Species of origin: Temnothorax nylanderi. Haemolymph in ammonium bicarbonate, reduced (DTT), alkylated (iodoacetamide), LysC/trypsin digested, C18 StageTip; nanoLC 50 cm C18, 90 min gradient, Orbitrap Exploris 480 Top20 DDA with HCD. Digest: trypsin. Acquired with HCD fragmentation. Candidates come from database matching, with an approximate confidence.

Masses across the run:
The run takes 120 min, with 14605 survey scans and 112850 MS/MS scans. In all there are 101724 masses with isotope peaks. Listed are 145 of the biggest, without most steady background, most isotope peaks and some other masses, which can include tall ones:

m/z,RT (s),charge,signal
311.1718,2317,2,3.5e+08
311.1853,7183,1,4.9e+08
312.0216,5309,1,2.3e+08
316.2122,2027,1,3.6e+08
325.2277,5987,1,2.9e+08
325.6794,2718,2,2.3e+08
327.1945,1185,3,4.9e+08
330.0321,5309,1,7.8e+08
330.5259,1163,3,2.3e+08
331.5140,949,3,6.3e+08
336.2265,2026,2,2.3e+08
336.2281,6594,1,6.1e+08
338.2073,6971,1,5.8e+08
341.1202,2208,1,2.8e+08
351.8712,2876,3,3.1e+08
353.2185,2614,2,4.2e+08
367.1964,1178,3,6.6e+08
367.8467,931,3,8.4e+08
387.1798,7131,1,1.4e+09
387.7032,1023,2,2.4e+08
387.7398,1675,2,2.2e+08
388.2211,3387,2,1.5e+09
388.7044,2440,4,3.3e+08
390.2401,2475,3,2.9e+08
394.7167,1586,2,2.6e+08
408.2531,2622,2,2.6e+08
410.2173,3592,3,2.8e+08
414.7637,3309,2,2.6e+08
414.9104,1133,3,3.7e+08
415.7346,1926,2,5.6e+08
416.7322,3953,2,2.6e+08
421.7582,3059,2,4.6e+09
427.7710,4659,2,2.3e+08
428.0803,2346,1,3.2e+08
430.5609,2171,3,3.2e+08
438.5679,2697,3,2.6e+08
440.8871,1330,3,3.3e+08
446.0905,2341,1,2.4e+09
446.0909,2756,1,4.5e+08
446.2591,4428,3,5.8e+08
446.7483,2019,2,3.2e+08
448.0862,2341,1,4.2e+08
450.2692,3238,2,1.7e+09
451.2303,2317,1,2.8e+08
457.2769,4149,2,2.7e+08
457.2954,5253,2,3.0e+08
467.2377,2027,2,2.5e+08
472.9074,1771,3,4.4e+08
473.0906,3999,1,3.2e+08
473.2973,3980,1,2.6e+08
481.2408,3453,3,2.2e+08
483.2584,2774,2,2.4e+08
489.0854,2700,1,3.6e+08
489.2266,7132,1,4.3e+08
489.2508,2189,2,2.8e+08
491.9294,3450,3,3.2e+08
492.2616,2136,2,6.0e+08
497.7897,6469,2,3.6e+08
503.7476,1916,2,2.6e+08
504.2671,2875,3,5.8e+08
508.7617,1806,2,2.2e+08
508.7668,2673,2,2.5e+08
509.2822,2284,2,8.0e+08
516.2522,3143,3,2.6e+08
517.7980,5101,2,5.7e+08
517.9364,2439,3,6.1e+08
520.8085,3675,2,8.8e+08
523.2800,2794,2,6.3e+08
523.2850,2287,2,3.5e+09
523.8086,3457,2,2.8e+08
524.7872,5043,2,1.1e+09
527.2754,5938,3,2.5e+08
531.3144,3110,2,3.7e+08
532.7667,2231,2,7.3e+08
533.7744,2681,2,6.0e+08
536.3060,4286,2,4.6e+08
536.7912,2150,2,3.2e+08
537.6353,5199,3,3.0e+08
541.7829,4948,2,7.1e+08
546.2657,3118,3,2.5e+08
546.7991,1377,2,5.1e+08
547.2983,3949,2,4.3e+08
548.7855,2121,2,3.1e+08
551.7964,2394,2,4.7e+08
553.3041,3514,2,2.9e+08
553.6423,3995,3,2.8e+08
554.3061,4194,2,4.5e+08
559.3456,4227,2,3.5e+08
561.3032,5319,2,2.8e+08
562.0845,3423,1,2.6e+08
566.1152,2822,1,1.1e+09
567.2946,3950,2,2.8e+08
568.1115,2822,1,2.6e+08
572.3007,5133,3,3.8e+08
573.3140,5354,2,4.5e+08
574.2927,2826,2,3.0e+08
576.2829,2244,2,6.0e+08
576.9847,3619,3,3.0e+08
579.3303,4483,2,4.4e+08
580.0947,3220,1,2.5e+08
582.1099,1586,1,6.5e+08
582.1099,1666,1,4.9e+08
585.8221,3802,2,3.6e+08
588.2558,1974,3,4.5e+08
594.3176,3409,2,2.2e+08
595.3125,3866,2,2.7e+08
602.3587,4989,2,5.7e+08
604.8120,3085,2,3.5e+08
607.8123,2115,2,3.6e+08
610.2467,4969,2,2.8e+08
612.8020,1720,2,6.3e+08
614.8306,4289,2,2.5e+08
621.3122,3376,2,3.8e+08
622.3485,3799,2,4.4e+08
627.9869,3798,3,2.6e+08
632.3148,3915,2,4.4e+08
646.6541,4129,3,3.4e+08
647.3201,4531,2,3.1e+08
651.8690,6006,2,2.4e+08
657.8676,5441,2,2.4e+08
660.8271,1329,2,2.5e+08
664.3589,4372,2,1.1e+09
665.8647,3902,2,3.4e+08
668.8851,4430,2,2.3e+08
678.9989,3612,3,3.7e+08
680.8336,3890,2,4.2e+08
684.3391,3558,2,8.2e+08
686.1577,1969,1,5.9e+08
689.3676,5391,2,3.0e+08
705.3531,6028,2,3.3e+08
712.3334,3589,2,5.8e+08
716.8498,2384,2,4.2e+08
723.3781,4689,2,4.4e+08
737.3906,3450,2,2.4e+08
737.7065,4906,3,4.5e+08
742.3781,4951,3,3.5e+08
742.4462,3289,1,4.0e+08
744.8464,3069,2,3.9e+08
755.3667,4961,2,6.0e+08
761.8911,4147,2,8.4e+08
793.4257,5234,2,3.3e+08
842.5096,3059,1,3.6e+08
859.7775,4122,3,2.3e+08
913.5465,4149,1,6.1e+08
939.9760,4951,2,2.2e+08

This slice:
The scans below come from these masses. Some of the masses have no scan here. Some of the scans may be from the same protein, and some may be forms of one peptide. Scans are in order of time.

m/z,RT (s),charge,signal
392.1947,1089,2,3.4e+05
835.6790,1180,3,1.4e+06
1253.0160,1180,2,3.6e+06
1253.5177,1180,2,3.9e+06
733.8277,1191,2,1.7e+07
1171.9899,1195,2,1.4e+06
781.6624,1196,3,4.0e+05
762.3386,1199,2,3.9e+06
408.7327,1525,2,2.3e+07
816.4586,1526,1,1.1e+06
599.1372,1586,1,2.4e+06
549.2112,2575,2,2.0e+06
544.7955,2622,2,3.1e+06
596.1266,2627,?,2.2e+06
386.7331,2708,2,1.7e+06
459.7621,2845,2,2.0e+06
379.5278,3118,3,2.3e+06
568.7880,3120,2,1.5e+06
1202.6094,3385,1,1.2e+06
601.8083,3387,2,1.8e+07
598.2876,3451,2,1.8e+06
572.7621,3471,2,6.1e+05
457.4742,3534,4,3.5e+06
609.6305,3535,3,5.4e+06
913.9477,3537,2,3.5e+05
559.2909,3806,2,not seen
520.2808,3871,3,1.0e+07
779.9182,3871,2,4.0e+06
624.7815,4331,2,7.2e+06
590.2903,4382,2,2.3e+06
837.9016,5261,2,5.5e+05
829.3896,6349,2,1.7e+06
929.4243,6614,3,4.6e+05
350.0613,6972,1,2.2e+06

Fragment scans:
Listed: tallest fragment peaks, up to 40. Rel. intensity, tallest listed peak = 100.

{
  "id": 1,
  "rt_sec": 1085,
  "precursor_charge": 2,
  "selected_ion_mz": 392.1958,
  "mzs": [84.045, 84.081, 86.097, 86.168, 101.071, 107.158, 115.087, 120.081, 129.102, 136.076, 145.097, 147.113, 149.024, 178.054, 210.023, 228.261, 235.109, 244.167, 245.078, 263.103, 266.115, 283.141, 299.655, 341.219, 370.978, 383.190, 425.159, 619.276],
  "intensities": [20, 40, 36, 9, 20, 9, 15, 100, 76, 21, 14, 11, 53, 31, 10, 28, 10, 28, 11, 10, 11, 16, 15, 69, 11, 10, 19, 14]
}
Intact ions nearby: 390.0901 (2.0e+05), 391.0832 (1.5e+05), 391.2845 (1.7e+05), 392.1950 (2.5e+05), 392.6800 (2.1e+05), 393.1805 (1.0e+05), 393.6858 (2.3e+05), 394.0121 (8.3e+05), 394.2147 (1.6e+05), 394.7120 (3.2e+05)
Best candidate: QGPC[Carbamidomethyl]PPK [0.85]
Source protein: Uncharacterized protein LOC112452853 (LOC112452853, A0A6J1PI35, Temnothorax curvispinosus)
Ion assignments:
84.045	Imm-Q-NH3
84.081	Imm-K-NH3
101.071	a1+
129.102	y1-H2O+
147.113	y1+
244.167	y2+
266.115	b3-NH3+
283.141	b3+
299.655	y5++
341.219	y3+
383.190	p-H2O++
425.159	b4-H2O+

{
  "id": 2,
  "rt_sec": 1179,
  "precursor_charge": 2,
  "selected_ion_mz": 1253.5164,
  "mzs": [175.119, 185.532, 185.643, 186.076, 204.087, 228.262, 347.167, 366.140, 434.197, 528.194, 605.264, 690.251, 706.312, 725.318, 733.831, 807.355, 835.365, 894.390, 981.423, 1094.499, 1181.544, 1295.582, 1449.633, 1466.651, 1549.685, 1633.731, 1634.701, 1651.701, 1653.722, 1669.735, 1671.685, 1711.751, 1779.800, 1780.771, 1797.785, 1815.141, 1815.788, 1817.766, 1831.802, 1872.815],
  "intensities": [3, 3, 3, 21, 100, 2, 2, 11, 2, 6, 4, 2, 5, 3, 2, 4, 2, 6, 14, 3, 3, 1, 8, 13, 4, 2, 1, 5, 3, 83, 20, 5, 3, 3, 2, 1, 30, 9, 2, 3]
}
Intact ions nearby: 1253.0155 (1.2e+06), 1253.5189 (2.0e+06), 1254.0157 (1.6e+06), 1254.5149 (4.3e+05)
Best candidate: GN[Glycan:HexNAc2Hex3Fuc1]NSLSSTTGNSGDR with an M+1 precursor [0.90]
Source protein: Superoxide dismutase [Cu-Zn] (LOC112452437, A0A6J1PGM8, Temnothorax curvispinosus)
Ion assignments:
175.119	y1+
186.076	HexNAc-H2O
204.087	HexNAc
347.167	y3+
366.140	HexHexNAc
434.197	y4+
528.194	Hex2HexNAc
605.264	y6+
706.312	y7+
733.831	Y0++
807.355	y8+
835.365	Y1++
894.390	y9+
981.423	y10+
1094.499	y11+
1181.544	y12+
1295.582	y13+
1466.651	Y0+
1669.735	Y1+
1815.788	Y1+Fuc+
1872.815	Y2+

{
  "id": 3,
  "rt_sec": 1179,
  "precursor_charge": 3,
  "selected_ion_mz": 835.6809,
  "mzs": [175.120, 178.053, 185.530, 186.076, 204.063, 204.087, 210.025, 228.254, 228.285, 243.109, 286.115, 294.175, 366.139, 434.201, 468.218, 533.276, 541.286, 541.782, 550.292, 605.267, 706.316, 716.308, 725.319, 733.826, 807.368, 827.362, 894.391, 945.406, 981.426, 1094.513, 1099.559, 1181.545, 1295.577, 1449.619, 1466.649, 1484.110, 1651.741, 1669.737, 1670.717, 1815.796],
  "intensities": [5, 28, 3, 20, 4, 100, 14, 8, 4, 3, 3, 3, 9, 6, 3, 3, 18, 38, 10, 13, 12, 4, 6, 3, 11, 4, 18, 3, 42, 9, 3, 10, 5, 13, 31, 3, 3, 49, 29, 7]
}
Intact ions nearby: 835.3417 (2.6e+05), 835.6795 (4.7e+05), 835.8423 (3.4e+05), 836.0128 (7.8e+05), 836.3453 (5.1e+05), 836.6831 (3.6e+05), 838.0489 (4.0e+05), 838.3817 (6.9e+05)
Best candidate: GN[Glycan:HexNAc2Hex3Fuc1]NSLSSTTGNSGDR [0.90]
Source protein: Superoxide dismutase [Cu-Zn] (LOC112452437, A0A6J1PGM8, Temnothorax curvispinosus)
Ion assignments:
175.120	y1+
186.076	HexNAc-H2O
204.087	HexNAc
286.115	b3+
366.139	HexHexNAc
434.201	y4+
468.218	b5-H2O+
605.267	y6+
706.316	y7+
733.826	Y0++
807.368	y8+
894.391	y9+
981.426	y10+
1094.513	y11+
1181.545	y12+
1295.577	y13+
1466.649	Y0+
1669.737	Y1+
1815.796	Y1+Fuc+

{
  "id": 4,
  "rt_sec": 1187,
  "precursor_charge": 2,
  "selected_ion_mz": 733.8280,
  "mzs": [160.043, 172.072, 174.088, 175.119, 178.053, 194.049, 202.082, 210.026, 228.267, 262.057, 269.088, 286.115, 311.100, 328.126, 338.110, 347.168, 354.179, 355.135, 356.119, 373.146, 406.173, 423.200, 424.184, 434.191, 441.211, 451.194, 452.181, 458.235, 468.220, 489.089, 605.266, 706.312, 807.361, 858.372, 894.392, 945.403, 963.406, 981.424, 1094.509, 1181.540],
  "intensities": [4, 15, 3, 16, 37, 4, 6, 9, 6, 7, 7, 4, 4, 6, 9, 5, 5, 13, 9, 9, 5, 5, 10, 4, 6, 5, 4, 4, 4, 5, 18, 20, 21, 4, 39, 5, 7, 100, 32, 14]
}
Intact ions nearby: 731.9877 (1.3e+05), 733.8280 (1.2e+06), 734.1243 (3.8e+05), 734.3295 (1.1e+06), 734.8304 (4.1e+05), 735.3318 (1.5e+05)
Best candidate: GNNSLSSTTGNSGDR [0.99]
Source protein: Superoxide dismutase [Cu-Zn] (LOC112452437, A0A6J1PGM8, Temnothorax curvispinosus)
Ion assignments:
172.072	b2+
174.088	internal NS-CO
175.119	y1+
202.082	internal NS
269.088	b3-NH3+
286.115	b3+
347.168	y3+
355.135	b4-H2O+
356.119	b4-NH3+
373.146	b4+
468.220	b5-H2O+
605.266	y6+
706.312	y7+
807.361	y8+
894.392	y9+
963.406	y10-H2O+
981.424	y10+
1094.509	y11+
1181.540	y12+

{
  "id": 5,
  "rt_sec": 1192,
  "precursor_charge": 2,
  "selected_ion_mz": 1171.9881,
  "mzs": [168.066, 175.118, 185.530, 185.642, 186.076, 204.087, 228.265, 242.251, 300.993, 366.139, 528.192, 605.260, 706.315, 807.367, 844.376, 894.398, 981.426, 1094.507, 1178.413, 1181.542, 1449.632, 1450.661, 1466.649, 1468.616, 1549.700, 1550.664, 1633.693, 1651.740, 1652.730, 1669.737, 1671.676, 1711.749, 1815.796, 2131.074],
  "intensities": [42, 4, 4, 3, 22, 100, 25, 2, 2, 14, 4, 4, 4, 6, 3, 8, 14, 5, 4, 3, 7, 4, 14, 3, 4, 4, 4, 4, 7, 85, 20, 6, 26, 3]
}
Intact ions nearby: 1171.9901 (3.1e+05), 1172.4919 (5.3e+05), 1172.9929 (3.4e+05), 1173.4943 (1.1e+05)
Best candidate: GN[Glycan:HexNAc2Hex2Fuc1]NSLSSTTGNSGDR [0.90]
Source protein: Superoxide dismutase [Cu-Zn] (LOC112452437, A0A6J1PGM8, Temnothorax curvispinosus)
Ion assignments:
168.066	HexNAc-2H2O
175.118	y1+
186.076	HexNAc-H2O
204.087	HexNAc
366.139	HexHexNAc
528.192	Hex2HexNAc
605.260	y6+
706.315	y7+
807.367	y8+
844.376	b9-H2O+
894.398	y9+
981.426	y10+
1094.507	y11+
1181.542	y12+
1466.649	Y0+
1669.737	Y1+
1815.796	Y1+Fuc+

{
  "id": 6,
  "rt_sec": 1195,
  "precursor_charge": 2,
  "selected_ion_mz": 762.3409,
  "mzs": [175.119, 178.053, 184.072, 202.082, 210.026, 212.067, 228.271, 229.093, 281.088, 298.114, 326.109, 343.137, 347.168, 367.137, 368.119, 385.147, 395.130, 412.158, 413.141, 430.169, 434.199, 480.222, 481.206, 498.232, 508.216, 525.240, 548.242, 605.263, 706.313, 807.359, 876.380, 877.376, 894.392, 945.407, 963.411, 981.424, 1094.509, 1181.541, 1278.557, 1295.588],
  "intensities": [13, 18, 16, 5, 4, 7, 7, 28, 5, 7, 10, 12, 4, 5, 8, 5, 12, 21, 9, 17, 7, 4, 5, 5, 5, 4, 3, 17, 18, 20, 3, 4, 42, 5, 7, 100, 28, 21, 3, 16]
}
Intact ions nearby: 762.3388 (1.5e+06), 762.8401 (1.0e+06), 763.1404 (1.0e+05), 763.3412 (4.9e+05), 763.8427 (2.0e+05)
Compared with scan 4, the neutral mass is about 57.03 Da heavier. The peaks in common include that scan's y3+, y6+, y7+, y8+, y9+, y10+, y11+ and y12+. Moved by the same mass: scan 4's b2+ to 229.093, b3+ to 343.137, b4+ to 430.169.
Best candidate: [Carbamidomethyl]-GNNSLSSTTGNSGDR [0.60]
Source protein: Superoxide dismutase [Cu-Zn] (LOC112452437, A0A6J1PGM8, Temnothorax curvispinosus), if the peptide is right
Ion assignments:
175.119	y1+
184.072	internal NS-H2O
202.082	internal NS
212.067	b2-NH3+
229.093	b2+
326.109	b3-NH3+
343.137	b3+
347.168	y3+
412.158	b4-H2O+
413.141	b4-NH3+
430.169	b4+
434.199	y4+
525.240	b5-H2O+
548.242	y5+
605.263	y6+
706.313	y7+
807.359	y8+
876.380	y9-H2O+
894.392	y9+
963.411	y10-H2O+
981.424	y10+
1094.509	y11+
1181.541	y12+
1278.557	y13-NH3+
1295.588	y13+

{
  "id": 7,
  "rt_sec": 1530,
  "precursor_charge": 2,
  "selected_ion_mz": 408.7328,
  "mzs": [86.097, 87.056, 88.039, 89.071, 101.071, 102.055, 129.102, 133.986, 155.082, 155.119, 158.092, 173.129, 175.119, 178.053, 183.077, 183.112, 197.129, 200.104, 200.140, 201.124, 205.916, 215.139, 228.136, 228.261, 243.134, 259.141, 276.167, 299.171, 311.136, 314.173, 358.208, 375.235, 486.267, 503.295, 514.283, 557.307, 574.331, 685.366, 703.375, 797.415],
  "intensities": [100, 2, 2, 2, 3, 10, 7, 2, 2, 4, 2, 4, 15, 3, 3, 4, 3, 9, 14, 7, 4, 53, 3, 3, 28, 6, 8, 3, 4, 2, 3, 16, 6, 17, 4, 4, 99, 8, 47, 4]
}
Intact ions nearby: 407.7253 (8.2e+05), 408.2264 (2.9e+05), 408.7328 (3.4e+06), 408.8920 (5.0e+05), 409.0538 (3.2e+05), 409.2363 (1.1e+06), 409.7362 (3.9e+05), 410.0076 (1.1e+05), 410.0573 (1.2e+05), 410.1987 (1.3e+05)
Best candidate: LEAQVTR [0.99]
Source protein: Ferritin (LOC112462125, A0A6J1QSC4, Temnothorax curvispinosus)
Ion assignments:
86.097	Imm-L/I
101.071	Imm-Q
102.055	Imm-E
158.092	y1-NH3+
173.129	internal VT-CO
175.119	y1+
183.112	internal VT-H2O
200.104	internal AQ
200.140	internal QV-CO
201.124	internal VT
215.139	a2+
228.136	internal QV
243.134	b2+
259.141	y2-NH3+
276.167	y2+
299.171	internal AQV
314.173	b3+
358.208	y3-NH3+
375.235	y3+
486.267	y4-NH3+
503.295	y4+
557.307	y5-NH3+
574.331	y5+
685.366	y6-H2O+
703.375	y6+

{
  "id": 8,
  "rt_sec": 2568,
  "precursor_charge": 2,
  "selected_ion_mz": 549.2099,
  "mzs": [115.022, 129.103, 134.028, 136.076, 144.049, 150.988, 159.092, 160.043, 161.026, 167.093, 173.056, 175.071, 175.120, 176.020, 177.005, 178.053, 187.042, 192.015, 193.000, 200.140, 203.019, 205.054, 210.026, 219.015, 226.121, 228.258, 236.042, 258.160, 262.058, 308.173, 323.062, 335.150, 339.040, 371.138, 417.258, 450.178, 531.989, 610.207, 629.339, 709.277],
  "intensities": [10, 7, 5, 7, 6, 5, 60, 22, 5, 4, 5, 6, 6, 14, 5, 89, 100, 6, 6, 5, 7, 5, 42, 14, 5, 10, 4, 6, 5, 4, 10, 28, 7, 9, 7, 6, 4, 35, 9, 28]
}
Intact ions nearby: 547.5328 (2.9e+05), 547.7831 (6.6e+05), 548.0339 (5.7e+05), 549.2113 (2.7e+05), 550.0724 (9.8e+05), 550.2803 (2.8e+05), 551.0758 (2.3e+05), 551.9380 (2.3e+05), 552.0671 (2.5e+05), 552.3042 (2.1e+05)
Best candidate: DSWVC[Carbamidomethyl]DC[Carbamidomethyl]R [0.99]
Source protein: Uncharacterized protein LOC112452853 (LOC112452853, A0A6J1PI35, Temnothorax curvispinosus)
Ion assignments:
159.092	Imm-W
175.071	a2+
175.120	y1+
335.150	y2+
371.138	b3-H2O+
450.178	y3+
610.207	y4+
709.277	y5+

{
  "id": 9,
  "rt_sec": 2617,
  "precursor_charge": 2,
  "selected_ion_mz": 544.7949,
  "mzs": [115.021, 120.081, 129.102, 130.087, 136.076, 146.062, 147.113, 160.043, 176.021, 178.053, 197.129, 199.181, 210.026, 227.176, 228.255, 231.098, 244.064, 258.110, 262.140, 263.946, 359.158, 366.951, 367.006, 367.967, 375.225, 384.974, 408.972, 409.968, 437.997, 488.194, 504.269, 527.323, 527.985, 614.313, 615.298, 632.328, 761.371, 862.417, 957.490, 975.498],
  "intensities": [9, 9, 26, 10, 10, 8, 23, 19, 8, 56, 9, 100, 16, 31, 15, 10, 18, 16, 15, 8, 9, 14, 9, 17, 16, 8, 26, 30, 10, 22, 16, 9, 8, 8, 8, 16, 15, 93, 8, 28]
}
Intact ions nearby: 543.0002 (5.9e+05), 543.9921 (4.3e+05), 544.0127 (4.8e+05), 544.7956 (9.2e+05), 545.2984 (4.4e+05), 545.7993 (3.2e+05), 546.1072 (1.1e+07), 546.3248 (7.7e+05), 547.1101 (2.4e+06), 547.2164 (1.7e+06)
Best candidate: ILTEQEIDK [0.99]
Source protein: Proteasome subunit alpha type (LOC112460400, A0A6J1QI02, Temnothorax curvispinosus)
Ion assignments:
129.102	y1-H2O+
130.087	y1-NH3+
147.113	y1+
199.181	a2+
227.176	b2+
231.098	internal TE
258.110	internal EQ
262.140	y2+
359.158	internal TEQ
375.225	y3+
504.269	y4+
614.313	y5-H2O+
615.298	y5-NH3+
632.328	y5+
761.371	y6+
862.417	y7+
957.490	y8-H2O+
975.498	y8+

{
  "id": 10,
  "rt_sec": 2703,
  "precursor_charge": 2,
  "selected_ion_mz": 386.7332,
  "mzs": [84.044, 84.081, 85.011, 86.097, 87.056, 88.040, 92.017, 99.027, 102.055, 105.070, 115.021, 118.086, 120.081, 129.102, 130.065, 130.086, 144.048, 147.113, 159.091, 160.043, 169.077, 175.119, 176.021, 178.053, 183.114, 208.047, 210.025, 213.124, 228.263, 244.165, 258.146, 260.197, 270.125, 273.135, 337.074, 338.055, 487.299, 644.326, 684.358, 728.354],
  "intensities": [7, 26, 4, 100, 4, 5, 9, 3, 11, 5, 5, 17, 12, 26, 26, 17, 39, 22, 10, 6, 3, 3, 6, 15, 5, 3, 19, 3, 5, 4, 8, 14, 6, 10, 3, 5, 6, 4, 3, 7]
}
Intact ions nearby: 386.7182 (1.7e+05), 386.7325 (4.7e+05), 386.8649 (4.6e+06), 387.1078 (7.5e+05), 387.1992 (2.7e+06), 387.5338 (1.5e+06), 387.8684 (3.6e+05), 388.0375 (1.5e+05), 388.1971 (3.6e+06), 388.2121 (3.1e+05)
Best candidate: no peptide assigned

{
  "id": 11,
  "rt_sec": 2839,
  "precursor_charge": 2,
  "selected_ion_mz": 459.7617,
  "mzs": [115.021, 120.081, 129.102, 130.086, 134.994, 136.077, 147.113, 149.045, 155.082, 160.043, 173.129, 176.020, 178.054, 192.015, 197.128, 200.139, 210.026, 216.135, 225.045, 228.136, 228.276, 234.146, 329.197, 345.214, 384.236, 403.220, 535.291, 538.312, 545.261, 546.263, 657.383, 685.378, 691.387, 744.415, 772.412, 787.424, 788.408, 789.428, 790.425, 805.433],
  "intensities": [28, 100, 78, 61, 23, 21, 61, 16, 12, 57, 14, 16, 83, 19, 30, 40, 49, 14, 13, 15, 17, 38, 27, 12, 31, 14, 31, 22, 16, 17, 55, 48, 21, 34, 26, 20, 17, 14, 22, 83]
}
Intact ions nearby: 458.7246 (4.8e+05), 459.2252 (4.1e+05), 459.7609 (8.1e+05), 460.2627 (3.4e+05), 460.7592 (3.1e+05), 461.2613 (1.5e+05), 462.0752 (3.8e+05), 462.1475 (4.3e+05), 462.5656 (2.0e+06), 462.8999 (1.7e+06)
Best candidate: INRPGFSK [0.99]
Source protein: Ferritin (LOC112462125, A0A6J1QSC4, Temnothorax curvispinosus)
Ion assignments:
120.081	Imm-F
129.102	y1-H2O+
130.086	y1-NH3+
147.113	y1+
155.082	internal PG
200.139	a2+
216.135	y2-H2O+
228.136	b2+
234.146	y2+
384.236	b3+
403.220	y7++
535.291	y5+
538.312	b5+
657.383	a6+
685.378	b6+
691.387	y6+
744.415	a7+
772.412	b7+
787.424	y7-H2O+
788.408	y7-NH3+
805.433	y7+

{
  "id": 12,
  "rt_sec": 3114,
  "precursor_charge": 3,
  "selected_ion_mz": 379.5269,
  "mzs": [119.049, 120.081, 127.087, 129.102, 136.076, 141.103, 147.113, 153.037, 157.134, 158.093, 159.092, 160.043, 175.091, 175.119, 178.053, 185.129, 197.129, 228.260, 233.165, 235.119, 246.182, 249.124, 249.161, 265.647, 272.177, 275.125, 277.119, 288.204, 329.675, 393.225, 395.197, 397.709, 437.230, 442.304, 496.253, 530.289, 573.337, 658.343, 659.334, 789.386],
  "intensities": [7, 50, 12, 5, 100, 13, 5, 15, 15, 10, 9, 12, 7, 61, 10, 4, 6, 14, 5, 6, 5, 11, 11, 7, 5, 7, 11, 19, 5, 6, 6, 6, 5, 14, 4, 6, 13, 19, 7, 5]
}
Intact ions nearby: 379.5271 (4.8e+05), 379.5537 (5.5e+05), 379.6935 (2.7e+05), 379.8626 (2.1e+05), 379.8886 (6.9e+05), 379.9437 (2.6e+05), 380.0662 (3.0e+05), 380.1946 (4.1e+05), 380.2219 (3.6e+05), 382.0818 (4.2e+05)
Best candidate: YLAMGAHFAR [0.99]
Source protein: Ferritin (LOC112462125, A0A6J1QSC4, Temnothorax curvispinosus)
Ion assignments:
120.081	Imm-F
136.076	Imm-Y
157.134	internal LA-CO
158.093	y1-NH3+
175.119	y1+
185.129	internal LA
249.161	a2+
265.647	y4++
329.675	y6++
393.225	y3+
395.197	y7++
530.289	y4+
658.343	y6+
789.386	y7+

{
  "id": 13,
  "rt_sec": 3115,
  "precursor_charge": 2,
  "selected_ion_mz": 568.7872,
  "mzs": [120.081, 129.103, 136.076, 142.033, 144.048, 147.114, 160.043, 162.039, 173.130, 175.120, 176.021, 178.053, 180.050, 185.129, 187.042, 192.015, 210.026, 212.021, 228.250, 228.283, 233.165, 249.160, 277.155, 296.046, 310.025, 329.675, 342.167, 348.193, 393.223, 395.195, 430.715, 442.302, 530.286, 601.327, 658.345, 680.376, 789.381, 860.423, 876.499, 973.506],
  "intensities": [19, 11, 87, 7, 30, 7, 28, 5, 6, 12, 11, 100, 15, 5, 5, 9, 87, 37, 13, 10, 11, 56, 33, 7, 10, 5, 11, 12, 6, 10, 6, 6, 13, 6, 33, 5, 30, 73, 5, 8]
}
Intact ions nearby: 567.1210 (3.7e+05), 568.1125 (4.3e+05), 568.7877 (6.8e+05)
Same neutral mass as scan 12, at another charge and at about the same time. The peaks in common include scan 12's y1+, y3+, y4+, y6+, y6++, y7+ and y7++.
Best candidate: YLAMGAHFAR [0.99]
Source protein: Ferritin (LOC112462125, A0A6J1QSC4, Temnothorax curvispinosus)
Ion assignments:
120.081	Imm-F
136.076	Imm-Y
175.120	y1+
185.129	internal LA
249.160	a2+
277.155	b2+
329.675	y6++
348.193	b3+
393.223	y3+
395.195	y7++
430.715	y8++
530.286	y4+
601.327	y5+
658.345	y6+
789.381	y7+
860.423	y8+
973.506	y9+

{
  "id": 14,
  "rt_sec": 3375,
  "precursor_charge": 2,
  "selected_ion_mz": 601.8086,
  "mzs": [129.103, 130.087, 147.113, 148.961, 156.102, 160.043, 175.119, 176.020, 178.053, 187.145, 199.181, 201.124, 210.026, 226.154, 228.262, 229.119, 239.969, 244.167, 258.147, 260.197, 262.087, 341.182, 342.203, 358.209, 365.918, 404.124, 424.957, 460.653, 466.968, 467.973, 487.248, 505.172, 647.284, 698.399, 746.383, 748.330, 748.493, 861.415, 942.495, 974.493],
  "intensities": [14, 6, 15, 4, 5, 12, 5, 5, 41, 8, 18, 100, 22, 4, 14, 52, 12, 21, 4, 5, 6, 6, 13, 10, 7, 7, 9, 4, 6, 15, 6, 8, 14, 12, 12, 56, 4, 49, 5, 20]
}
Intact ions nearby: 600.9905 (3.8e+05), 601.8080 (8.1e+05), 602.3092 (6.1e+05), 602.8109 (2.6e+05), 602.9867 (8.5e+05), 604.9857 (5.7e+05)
Best candidate: DIIITC[Carbamidomethyl]ENPK [0.99]
Source protein: Ferritin (LOC112462125, A0A6J1QSC4, Temnothorax curvispinosus)
Ion assignments:
129.103	y1-H2O+
130.087	y1-NH3+
147.113	y1+
201.124	a2+
226.154	y2-H2O+
229.119	b2+
244.167	y2+
262.087	internal TC[Carbamidomethyl]
341.182	y3-NH3+
342.203	b3+
358.209	y3+
404.124	internal C[Carbamidomethyl]EN
487.248	y4+
505.172	internal TC[Carbamidomethyl]EN
647.284	y5+
748.330	y6+
861.415	y7+
974.493	y8+

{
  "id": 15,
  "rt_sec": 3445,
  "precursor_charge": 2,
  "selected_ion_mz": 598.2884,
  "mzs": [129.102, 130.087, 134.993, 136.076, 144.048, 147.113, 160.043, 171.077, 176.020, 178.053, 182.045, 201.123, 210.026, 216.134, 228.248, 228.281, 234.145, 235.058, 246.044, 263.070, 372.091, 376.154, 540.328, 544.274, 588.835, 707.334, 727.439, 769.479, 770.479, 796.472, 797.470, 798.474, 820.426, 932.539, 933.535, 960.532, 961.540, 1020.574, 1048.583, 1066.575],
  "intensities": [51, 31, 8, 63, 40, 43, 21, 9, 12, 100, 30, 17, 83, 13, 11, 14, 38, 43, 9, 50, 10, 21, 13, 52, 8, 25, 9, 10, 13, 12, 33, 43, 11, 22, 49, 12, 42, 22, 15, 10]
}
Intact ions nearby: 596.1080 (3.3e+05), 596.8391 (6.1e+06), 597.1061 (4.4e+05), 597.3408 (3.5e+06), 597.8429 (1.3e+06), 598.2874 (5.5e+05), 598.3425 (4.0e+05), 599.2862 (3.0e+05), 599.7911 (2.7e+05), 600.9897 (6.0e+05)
Best candidate: DM[Oxidation]LLYPGDGAK [0.99]
Source protein: Uncharacterized protein LOC112452853 (LOC112452853, A0A6J1PI35, Temnothorax curvispinosus)
Ion assignments:
129.102	y1-H2O+
130.087	y1-NH3+
136.076	Imm-Y
147.113	y1+
201.123	y2-NH3+
263.070	b2+
376.154	b3+
544.274	y6+
707.334	y7+
820.426	y8+

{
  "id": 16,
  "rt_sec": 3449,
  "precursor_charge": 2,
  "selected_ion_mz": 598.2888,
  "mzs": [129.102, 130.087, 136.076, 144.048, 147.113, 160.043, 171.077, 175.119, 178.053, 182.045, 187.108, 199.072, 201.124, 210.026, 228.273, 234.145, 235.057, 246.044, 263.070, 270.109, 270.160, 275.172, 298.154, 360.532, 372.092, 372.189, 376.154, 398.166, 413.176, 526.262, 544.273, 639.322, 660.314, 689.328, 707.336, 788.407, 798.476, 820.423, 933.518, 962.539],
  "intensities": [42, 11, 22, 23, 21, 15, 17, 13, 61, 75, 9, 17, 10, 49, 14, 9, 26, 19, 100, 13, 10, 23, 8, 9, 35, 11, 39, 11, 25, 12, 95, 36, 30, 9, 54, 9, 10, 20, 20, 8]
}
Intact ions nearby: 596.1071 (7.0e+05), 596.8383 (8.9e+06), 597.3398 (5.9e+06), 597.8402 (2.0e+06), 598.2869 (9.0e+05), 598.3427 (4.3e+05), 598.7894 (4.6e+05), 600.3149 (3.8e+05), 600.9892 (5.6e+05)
The same precursor as scan 15 and at about the same time. Shared peaks include that scan's b2+, b3+, y1+, y6+, y7+ and y8+.
Best candidate: DM[Oxidation]LLYPGDGAK [0.99]
Source protein: Uncharacterized protein LOC112452853 (LOC112452853, A0A6J1PI35, Temnothorax curvispinosus)
Ion assignments:
129.102	y1-H2O+
130.087	y1-NH3+
136.076	Imm-Y
147.113	y1+
199.072	b2-CH4SO+
201.124	y2-NH3+
263.070	b2+
270.109	internal PGD
275.172	y3+
372.189	y4-H2O+
376.154	b3+
398.166	internal PGDGA
526.262	y6-H2O+
544.273	y6+
689.328	y7-H2O+
707.336	y7+
820.423	y8+

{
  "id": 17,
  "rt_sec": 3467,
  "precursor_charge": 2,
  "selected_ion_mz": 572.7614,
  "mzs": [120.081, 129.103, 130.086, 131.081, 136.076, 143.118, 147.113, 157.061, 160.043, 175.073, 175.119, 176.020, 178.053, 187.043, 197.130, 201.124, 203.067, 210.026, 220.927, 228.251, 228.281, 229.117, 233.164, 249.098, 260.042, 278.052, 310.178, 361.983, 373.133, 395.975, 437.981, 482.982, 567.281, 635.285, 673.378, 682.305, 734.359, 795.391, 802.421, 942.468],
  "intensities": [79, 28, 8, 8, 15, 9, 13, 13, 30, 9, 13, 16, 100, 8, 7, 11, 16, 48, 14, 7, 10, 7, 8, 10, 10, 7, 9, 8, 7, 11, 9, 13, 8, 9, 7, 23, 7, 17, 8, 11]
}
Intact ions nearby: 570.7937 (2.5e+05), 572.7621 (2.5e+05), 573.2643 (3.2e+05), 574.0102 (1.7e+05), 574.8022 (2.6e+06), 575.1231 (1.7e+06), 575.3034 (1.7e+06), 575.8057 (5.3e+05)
Best candidate: SDFLDEQYK [0.99]
Source protein: Ferritin (LOC112462125, A0A6J1QSC4, Temnothorax curvispinosus)
Ion assignments:
120.081	Imm-F
129.103	y1-H2O+
130.086	y1-NH3+
136.076	Imm-Y
147.113	y1+
175.073	a2+
203.067	b2+
310.178	y2+
567.281	y4+
682.305	y5+
795.391	y6+
942.468	y7+

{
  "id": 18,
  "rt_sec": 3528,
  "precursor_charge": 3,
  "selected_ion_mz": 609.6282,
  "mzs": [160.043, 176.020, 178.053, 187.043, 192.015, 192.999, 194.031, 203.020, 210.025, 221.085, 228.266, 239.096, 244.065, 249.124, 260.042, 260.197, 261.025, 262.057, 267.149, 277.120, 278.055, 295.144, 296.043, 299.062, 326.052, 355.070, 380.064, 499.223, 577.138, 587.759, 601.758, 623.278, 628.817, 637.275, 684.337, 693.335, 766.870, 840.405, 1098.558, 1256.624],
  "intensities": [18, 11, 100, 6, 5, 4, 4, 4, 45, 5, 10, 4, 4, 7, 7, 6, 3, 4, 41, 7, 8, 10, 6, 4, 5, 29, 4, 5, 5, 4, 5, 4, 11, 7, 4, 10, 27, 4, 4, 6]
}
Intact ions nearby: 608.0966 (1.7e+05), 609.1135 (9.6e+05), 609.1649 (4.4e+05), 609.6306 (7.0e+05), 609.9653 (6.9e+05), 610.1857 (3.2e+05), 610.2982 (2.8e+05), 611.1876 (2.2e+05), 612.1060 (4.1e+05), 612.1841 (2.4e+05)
Best candidate: FFFESASEEREHAIK [0.90]
Source protein: Ferritin (LOC112462125, A0A6J1QSC4, Temnothorax curvispinosus)
Ion assignments:
260.197	y2+
267.149	a2+
295.144	b2+
628.817	y11++
684.337	y12-H2O++
693.335	y12++
766.870	y13++
840.405	y14++
1098.558	y9+
1256.624	y11+

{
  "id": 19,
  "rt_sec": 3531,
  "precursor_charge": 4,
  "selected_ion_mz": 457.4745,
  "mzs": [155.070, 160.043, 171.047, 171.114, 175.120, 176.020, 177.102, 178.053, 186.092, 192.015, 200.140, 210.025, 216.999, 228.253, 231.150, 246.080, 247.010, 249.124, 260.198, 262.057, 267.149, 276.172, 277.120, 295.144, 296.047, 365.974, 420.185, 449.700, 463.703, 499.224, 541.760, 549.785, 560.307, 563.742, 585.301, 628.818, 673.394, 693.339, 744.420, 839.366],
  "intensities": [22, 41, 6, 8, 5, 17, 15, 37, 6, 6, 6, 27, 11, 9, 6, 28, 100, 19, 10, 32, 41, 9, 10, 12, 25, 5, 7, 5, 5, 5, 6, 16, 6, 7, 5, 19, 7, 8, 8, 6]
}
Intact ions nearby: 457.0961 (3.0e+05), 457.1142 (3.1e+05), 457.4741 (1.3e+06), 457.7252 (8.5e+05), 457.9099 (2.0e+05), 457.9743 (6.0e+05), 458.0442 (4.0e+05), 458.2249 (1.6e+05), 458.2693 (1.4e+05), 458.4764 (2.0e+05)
Same neutral mass as scan 18, in a different charge state and at about the same time. Recurring here: that scan's b2+, y2+, y11++ and y12++.
Best candidate: FFFESASEEREHAIK [0.90]
Source protein: Ferritin (LOC112462125, A0A6J1QSC4, Temnothorax curvispinosus)
Ion assignments:
260.198	y2+
267.149	a2+
295.144	b2+
549.785	y9++
585.301	y10++
628.818	y11++
693.339	y12++

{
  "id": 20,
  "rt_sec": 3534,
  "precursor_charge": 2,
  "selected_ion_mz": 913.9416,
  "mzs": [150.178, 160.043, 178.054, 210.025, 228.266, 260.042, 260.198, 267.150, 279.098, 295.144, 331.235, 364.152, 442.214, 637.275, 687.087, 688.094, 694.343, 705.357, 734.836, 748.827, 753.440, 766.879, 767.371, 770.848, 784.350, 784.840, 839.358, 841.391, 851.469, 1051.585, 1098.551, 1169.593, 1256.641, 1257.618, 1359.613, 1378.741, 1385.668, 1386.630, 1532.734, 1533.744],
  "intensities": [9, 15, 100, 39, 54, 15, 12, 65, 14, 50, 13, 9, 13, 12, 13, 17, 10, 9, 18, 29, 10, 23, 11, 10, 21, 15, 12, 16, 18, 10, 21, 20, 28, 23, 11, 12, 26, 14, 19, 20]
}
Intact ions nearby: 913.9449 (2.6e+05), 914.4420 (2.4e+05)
Same neutral mass as scan 18, in a different charge state and at about the same time. The peaks in common include scan 18's b2+, y2+, y9+ and y13++.
Best candidate: FFFESASEEREHAIK [0.99]
Source protein: Ferritin (LOC112462125, A0A6J1QSC4, Temnothorax curvispinosus)
Ion assignments:
260.198	y2+
267.150	a2+
295.144	b2+
331.235	y3+
364.152	internal FES
442.214	b3+
748.827	b12++
753.440	y6+
766.879	y13++
784.350	b13++
1098.551	y9+
1169.593	y10+
1385.668	y12+
1532.734	y13+
1533.744	y13+ M+1

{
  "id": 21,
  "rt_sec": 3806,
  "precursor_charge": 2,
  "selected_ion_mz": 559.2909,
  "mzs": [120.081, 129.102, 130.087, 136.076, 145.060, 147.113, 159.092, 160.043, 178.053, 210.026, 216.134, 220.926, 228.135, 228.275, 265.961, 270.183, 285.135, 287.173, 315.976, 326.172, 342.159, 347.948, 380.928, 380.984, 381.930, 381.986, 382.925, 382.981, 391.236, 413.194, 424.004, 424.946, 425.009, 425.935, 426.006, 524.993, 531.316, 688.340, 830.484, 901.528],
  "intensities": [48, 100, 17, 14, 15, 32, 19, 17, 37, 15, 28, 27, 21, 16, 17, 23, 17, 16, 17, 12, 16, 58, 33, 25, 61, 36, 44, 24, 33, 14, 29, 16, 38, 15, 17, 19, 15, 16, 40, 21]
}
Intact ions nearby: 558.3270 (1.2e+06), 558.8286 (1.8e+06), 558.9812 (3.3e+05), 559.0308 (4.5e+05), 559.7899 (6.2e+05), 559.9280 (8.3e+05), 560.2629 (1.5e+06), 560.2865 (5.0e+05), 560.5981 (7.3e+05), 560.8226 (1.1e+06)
Best candidate: SGEEALAEALK [0.65]
Source protein: Ferritin (LOC112462125, A0A6J1QSC4, Temnothorax curvispinosus), if the peptide is right
Ion assignments:
129.102	y1-H2O+
130.087	y1-NH3+
145.060	b2+
147.113	y1+
531.316	y5+

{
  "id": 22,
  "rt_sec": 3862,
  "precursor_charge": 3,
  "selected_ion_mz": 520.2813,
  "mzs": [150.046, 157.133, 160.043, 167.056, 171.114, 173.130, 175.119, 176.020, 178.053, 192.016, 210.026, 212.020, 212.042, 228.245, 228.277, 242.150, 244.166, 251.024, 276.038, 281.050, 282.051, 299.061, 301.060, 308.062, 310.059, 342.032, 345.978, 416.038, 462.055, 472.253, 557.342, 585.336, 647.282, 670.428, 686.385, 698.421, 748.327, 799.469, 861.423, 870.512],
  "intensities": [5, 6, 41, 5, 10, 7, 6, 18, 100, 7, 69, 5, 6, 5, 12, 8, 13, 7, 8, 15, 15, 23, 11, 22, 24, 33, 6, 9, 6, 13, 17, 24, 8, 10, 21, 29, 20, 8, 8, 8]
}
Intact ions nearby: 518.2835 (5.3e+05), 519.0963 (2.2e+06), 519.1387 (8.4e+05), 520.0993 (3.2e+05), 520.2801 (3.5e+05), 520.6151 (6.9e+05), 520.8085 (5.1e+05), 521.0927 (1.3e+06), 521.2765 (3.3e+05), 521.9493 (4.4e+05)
Against scan 14, the neutral mass is about 356.22 Da heavier. Shared peaks include scan 14's y2+, y5+, y6+ and y7+. Shifted by that mass: scan 14's b2+ to 585.336 (b5+ here), b3+ to 698.421 (b6+ here).
Best candidate: SIRDIIITC[Carbamidomethyl]ENPK [0.99]
Source protein: Ferritin (LOC112462125, A0A6J1QSC4, Temnothorax curvispinosus)
Ion assignments:
173.130	a2+
244.166	y2+
472.253	b4+
585.336	b5+
647.282	y5+
670.428	a6+
698.421	b6+
748.327	y6+
861.423	y7+
Another precursor seems to contribute: VAAIEALPTR (2+, m/z 520.81): b2+ 171.114, y1+ 175.119, b3+ 242.150, y5+ 557.342, y6+ 686.385, y7+ 799.469

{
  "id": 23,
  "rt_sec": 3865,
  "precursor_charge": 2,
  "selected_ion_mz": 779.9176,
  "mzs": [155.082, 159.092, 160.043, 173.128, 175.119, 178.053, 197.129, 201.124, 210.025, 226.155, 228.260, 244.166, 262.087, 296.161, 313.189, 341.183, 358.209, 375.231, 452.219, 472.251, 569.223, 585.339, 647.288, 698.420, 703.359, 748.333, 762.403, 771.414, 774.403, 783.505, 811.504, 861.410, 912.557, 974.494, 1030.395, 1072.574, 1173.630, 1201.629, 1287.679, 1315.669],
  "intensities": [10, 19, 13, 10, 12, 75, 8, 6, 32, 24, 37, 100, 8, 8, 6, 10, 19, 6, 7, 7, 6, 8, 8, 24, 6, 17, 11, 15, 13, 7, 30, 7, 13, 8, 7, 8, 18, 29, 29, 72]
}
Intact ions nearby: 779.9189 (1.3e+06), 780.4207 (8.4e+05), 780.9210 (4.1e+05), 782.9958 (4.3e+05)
The same neutral mass as scan 22, in a different charge state and at about the same time. The peaks in common include scan 22's b4+, b5+, b6+, y2+, y5+, y6+ and y7+.
Best candidate: SIRDIIITC[Carbamidomethyl]ENPK [0.99]
Source protein: Ferritin (LOC112462125, A0A6J1QSC4, Temnothorax curvispinosus)
Ion assignments:
173.128	a2+
201.124	b2+
226.155	y2-H2O+
244.166	y2+
262.087	internal TC[Carbamidomethyl]
341.183	y3-NH3+
358.209	y3+
472.251	b4+
585.339	b5+
647.288	y5+
698.420	b6+
748.333	y6+
771.414	p-NH3++
783.505	a7+
811.504	b7+
861.410	y7+
912.557	b8+
974.494	y8+
1072.574	b9+
1173.630	a10+
1201.629	b10+
1287.679	a11+
1315.669	b11+

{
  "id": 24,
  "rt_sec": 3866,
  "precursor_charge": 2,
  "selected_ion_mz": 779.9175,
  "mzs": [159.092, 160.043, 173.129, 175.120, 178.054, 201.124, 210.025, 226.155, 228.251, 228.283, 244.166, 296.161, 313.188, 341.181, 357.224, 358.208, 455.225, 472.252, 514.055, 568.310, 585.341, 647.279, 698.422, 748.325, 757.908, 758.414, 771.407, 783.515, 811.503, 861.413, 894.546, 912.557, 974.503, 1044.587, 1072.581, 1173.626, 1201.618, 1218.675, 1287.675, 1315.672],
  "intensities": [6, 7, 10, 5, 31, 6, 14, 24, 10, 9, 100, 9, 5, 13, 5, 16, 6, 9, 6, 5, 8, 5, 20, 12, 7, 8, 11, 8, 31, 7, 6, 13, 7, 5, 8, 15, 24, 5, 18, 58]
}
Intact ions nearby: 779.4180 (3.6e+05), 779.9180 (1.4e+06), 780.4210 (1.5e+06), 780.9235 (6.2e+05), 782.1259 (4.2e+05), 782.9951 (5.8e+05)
The same precursor as scan 23 and at about the same time. Shared peaks include that scan's b10+, b11+, y2+, y3+, y5+, y6+, y7+ and y8+.
Best candidate: SIRDIIITC[Carbamidomethyl]ENPK [0.99]
Source protein: Ferritin (LOC112462125, A0A6J1QSC4, Temnothorax curvispinosus)
Ion assignments:
173.129	a2+
201.124	b2+
226.155	y2-H2O+
244.166	y2+
341.181	y3-NH3+
357.224	b3+
358.208	y3+
455.225	b4-NH3+
472.252	b4+
568.310	b5-NH3+
585.341	b5+
647.279	y5+
698.422	b6+
748.325	y6+
771.407	p-NH3++
811.503	b7+
861.413	y7+
894.546	b8-H2O+
912.557	b8+
974.503	y8+
1044.587	a9+
1072.581	b9+
1173.626	a10+
1201.618	b10+
1287.675	a11+
1315.672	b11+

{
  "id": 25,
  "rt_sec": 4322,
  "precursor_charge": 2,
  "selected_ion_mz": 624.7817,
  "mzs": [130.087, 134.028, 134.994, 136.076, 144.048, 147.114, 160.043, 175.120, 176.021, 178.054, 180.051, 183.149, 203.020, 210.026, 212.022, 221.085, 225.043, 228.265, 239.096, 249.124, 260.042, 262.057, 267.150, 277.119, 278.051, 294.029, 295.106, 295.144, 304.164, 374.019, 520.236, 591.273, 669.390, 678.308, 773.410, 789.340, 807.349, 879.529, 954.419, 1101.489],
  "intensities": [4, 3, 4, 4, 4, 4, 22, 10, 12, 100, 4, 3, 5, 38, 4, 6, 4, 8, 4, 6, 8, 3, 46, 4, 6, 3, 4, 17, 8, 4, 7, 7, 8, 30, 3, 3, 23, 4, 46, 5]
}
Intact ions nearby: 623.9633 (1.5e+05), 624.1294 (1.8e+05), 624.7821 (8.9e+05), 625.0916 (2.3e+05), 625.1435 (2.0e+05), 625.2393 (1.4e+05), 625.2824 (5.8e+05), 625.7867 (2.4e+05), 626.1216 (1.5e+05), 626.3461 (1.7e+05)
Compared with scan 18, the neutral mass is about 578.31 Da lighter. Shared peaks include scan 18's b2+. Shifted by that mass: that scan's y9+ to 520.236 (y4+ here), y11+ to 678.308 (y6+ here).
Best candidate: FFFESASEER [0.99]
Source protein: Ferritin (LOC112462125, A0A6J1QSC4, Temnothorax curvispinosus)
Ion assignments:
175.120	y1+
249.124	internal FE-CO
267.150	a2+
277.119	internal FE
295.144	b2+
304.164	y2+
520.236	y4+
591.273	y5+
678.308	y6+
789.340	y7-H2O+
807.349	y7+
954.419	y8+
1101.489	y9+

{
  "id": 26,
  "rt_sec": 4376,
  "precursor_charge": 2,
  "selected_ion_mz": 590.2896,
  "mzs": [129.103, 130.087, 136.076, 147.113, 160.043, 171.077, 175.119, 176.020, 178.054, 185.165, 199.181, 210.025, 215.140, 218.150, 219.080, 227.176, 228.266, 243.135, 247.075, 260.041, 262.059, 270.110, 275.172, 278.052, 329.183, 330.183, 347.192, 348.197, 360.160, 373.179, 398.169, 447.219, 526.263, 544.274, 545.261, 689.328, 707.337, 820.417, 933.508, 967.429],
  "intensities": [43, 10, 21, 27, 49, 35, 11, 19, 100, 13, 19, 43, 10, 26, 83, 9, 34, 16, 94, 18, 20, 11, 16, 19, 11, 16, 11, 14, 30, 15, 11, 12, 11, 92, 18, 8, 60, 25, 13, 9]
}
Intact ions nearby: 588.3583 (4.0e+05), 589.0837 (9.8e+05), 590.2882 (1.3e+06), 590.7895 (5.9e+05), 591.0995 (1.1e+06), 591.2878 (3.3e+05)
Against scan 15, the neutral mass is about 16.00 Da lighter. Recurring here: scan 15's y1+, y6+, y7+ and y8+. Moved by the same mass: that scan's b2+ to 247.075, b3+ to 360.160.
Best candidate: DMLLYPGDGAK [0.99]
Source protein: Uncharacterized protein LOC112452853 (LOC112452853, A0A6J1PI35, Temnothorax curvispinosus)
Ion assignments:
129.103	y1-H2O+
130.087	y1-NH3+
136.076	Imm-Y
147.113	y1+
199.181	internal LL-CO
218.150	y2+
219.080	a2+
227.176	internal LL
247.075	b2+
270.110	internal PGD
275.172	y3+
360.160	b3+
398.169	internal PGDGA
447.219	y5+
526.263	y6-H2O+
544.274	y6+
689.328	y7-H2O+
707.337	y7+
820.417	y8+
933.508	y9+

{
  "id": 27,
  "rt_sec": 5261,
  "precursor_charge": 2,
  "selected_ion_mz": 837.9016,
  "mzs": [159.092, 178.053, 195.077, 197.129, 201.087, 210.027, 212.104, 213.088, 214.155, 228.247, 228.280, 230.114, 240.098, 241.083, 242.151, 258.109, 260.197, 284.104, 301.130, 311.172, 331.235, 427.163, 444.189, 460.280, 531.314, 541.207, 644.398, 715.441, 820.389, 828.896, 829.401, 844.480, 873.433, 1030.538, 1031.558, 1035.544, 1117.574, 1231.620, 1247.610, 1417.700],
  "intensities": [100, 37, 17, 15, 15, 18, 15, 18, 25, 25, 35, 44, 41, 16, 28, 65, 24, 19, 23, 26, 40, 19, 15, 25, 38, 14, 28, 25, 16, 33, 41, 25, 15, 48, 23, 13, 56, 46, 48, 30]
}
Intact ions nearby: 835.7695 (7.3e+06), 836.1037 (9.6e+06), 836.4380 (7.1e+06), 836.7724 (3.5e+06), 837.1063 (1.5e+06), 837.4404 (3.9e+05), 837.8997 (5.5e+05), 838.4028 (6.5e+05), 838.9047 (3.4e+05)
Best candidate: QEWNSGEEALAEALK [0.99]
Source protein: Ferritin (LOC112462125, A0A6J1QSC4, Temnothorax curvispinosus)
Ion assignments:
159.092	Imm-W
201.087	internal EA
230.114	a2+
240.098	b2-H2O+
241.083	b2-NH3+
258.109	b2+
260.197	y2+
301.130	internal WN
331.235	y3+
427.163	b3-NH3+
444.189	b3+
460.280	y4+
531.314	y5+
541.207	b4-NH3+
644.398	y6+
715.441	y7+
828.896	p-H2O++
829.401	p-H2O++ M+1
844.480	y8+
1030.538	y10+
1117.574	y11+
1231.620	y12+
1417.700	y13+

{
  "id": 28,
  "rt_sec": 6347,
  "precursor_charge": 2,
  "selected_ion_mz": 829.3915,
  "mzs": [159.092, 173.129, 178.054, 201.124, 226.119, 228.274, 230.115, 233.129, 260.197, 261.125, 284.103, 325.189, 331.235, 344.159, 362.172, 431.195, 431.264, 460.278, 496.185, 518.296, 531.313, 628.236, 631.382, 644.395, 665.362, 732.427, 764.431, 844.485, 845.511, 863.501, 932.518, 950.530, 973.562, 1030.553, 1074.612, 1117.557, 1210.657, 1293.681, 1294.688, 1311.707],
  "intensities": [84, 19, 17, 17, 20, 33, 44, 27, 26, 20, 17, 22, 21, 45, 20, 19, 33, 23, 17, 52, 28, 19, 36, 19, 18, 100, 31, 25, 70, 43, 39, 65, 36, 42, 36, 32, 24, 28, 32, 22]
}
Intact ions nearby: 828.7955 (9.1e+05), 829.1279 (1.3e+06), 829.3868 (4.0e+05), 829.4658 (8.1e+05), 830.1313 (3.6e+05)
Relative to scan 27, the neutral mass is about 17.02 Da lighter. The peaks in common include that scan's y2+, y3+, y4+, y5+, y6+, y8+, y10+ and y11+.
Best candidate: [Gln->pyro-Glu]-QEWNSGEEALAEALK [0.99]
Source protein: Ferritin (LOC112462125, A0A6J1QSC4, Temnothorax curvispinosus)
Ion assignments:
159.092	Imm-W
260.197	y2+
331.235	y3+
460.278	y4+
531.313	y5+
628.236	b5+
644.395	y6+
844.485	y8+
1030.553	y10+
1117.557	y11+

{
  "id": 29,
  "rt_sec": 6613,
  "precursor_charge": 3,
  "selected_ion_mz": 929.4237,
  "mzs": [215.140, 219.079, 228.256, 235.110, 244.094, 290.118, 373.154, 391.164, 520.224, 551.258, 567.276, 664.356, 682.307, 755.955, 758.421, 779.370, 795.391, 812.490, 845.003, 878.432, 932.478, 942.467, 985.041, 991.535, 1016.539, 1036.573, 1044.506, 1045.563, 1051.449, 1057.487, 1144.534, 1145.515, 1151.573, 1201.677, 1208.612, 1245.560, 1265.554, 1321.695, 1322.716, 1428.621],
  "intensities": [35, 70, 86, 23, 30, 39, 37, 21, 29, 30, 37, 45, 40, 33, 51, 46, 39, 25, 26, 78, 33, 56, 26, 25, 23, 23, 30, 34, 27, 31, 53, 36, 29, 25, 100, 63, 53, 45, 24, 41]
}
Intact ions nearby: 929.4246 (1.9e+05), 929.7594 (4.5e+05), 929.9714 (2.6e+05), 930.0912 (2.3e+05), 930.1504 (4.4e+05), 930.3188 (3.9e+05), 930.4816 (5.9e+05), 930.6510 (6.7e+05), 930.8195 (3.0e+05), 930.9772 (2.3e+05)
Compared with scan 17, the neutral mass is about 1641.74 Da heavier. The peaks in common include scan 17's y4+, y5+, y6+ and y7+.
Best candidate: SSSFNDYHLVDYLTSDFLDEQYK [0.90]
Source protein: Ferritin (LOC112462125, A0A6J1QSC4, Temnothorax curvispinosus)
Ion assignments:
244.094	b3-H2O+
391.164	b4-H2O+
567.276	y4+
682.307	y5+
795.391	y6+
942.467	y7+
1051.449	b9+
1057.487	y8+
1144.534	y9+
1245.560	y10+
1265.554	b11+
1428.621	b12+

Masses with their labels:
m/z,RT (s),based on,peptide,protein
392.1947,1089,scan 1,QGPC[Carbamidomethyl]PPK,Uncharacterized protein LOC112452853 (A0A6J1PI35)
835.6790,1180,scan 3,GN[Glycan:HexNAc2Hex3Fuc1]NSLSSTTGNSGDR,Superoxide dismutase [Cu-Zn] (A0A6J1PGM8)
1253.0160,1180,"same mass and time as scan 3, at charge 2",GN[Glycan:HexNAc2Hex3Fuc1]NSLSSTTGNSGDR,Superoxide dismutase [Cu-Zn] (A0A6J1PGM8)
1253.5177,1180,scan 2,GN[Glycan:HexNAc2Hex3Fuc1]NSLSSTTGNSGDR with an M+1 precursor,Superoxide dismutase [Cu-Zn] (A0A6J1PGM8)
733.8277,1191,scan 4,GNNSLSSTTGNSGDR,Superoxide dismutase [Cu-Zn] (A0A6J1PGM8)
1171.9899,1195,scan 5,GN[Glycan:HexNAc2Hex2Fuc1]NSLSSTTGNSGDR,Superoxide dismutase [Cu-Zn] (A0A6J1PGM8)
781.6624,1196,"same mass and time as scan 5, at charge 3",GN[Glycan:HexNAc2Hex2Fuc1]NSLSSTTGNSGDR,Superoxide dismutase [Cu-Zn] (A0A6J1PGM8)
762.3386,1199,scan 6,[Carbamidomethyl]-GNNSLSSTTGNSGDR (uncertain),"Superoxide dismutase [Cu-Zn] (A0A6J1PGM8), if the peptide is right"
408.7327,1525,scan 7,LEAQVTR,Ferritin (A0A6J1QSC4)
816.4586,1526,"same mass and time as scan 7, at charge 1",LEAQVTR,Ferritin (A0A6J1QSC4)
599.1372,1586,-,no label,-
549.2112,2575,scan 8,DSWVC[Carbamidomethyl]DC[Carbamidomethyl]R,Uncharacterized protein LOC112452853 (A0A6J1PI35)
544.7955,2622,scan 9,ILTEQEIDK,Proteasome subunit alpha type (A0A6J1QI02)
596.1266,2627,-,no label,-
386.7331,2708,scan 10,no label,-
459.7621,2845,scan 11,INRPGFSK,Ferritin (A0A6J1QSC4)
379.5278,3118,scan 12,YLAMGAHFAR,Ferritin (A0A6J1QSC4)
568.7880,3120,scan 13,YLAMGAHFAR,Ferritin (A0A6J1QSC4)
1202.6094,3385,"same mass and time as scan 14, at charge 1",DIIITC[Carbamidomethyl]ENPK,Ferritin (A0A6J1QSC4)
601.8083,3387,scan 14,DIIITC[Carbamidomethyl]ENPK,Ferritin (A0A6J1QSC4)
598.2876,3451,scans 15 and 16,DM[Oxidation]LLYPGDGAK,Uncharacterized protein LOC112452853 (A0A6J1PI35)
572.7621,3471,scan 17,SDFLDEQYK,Ferritin (A0A6J1QSC4)
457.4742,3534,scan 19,FFFESASEEREHAIK,Ferritin (A0A6J1QSC4)
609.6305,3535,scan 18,FFFESASEEREHAIK,Ferritin (A0A6J1QSC4)
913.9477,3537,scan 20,FFFESASEEREHAIK,Ferritin (A0A6J1QSC4)
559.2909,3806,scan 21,SGEEALAEALK (uncertain),"Ferritin (A0A6J1QSC4), if the peptide is right"
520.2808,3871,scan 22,SIRDIIITC[Carbamidomethyl]ENPK,Ferritin (A0A6J1QSC4)
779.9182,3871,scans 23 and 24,SIRDIIITC[Carbamidomethyl]ENPK,Ferritin (A0A6J1QSC4)
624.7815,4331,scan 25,FFFESASEER,Ferritin (A0A6J1QSC4)
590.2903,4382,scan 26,DMLLYPGDGAK,Uncharacterized protein LOC112452853 (A0A6J1PI35)
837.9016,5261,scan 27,QEWNSGEEALAEALK,Ferritin (A0A6J1QSC4)
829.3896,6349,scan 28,[Gln->pyro-Glu]-QEWNSGEEALAEALK,Ferritin (A0A6J1QSC4)
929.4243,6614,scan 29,SSSFNDYHLVDYLTSDFLDEQYK,Ferritin (A0A6J1QSC4)
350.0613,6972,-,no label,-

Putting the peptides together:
- Scans 1, 8, 15, 16 and 26: 3 peptides of Uncharacterized protein LOC112452853 (LOC112452853, A0A6J1PI35, Temnothorax curvispinosus). These scans cover residues 56-74 and 92-98 of its 193 residues.
- Scans 7, 11, 12, 13, 14, 17, 18, 19, 20, 22, 23, 24, 25, 27, 28 and 29: 10 peptides of Ferritin (LOC112462125, A0A6J1QSC4, Temnothorax curvispinosus). These scans cover residues 60-69, 72-94 and 127-184 of its 220 residues. Scan 21 may belong here too.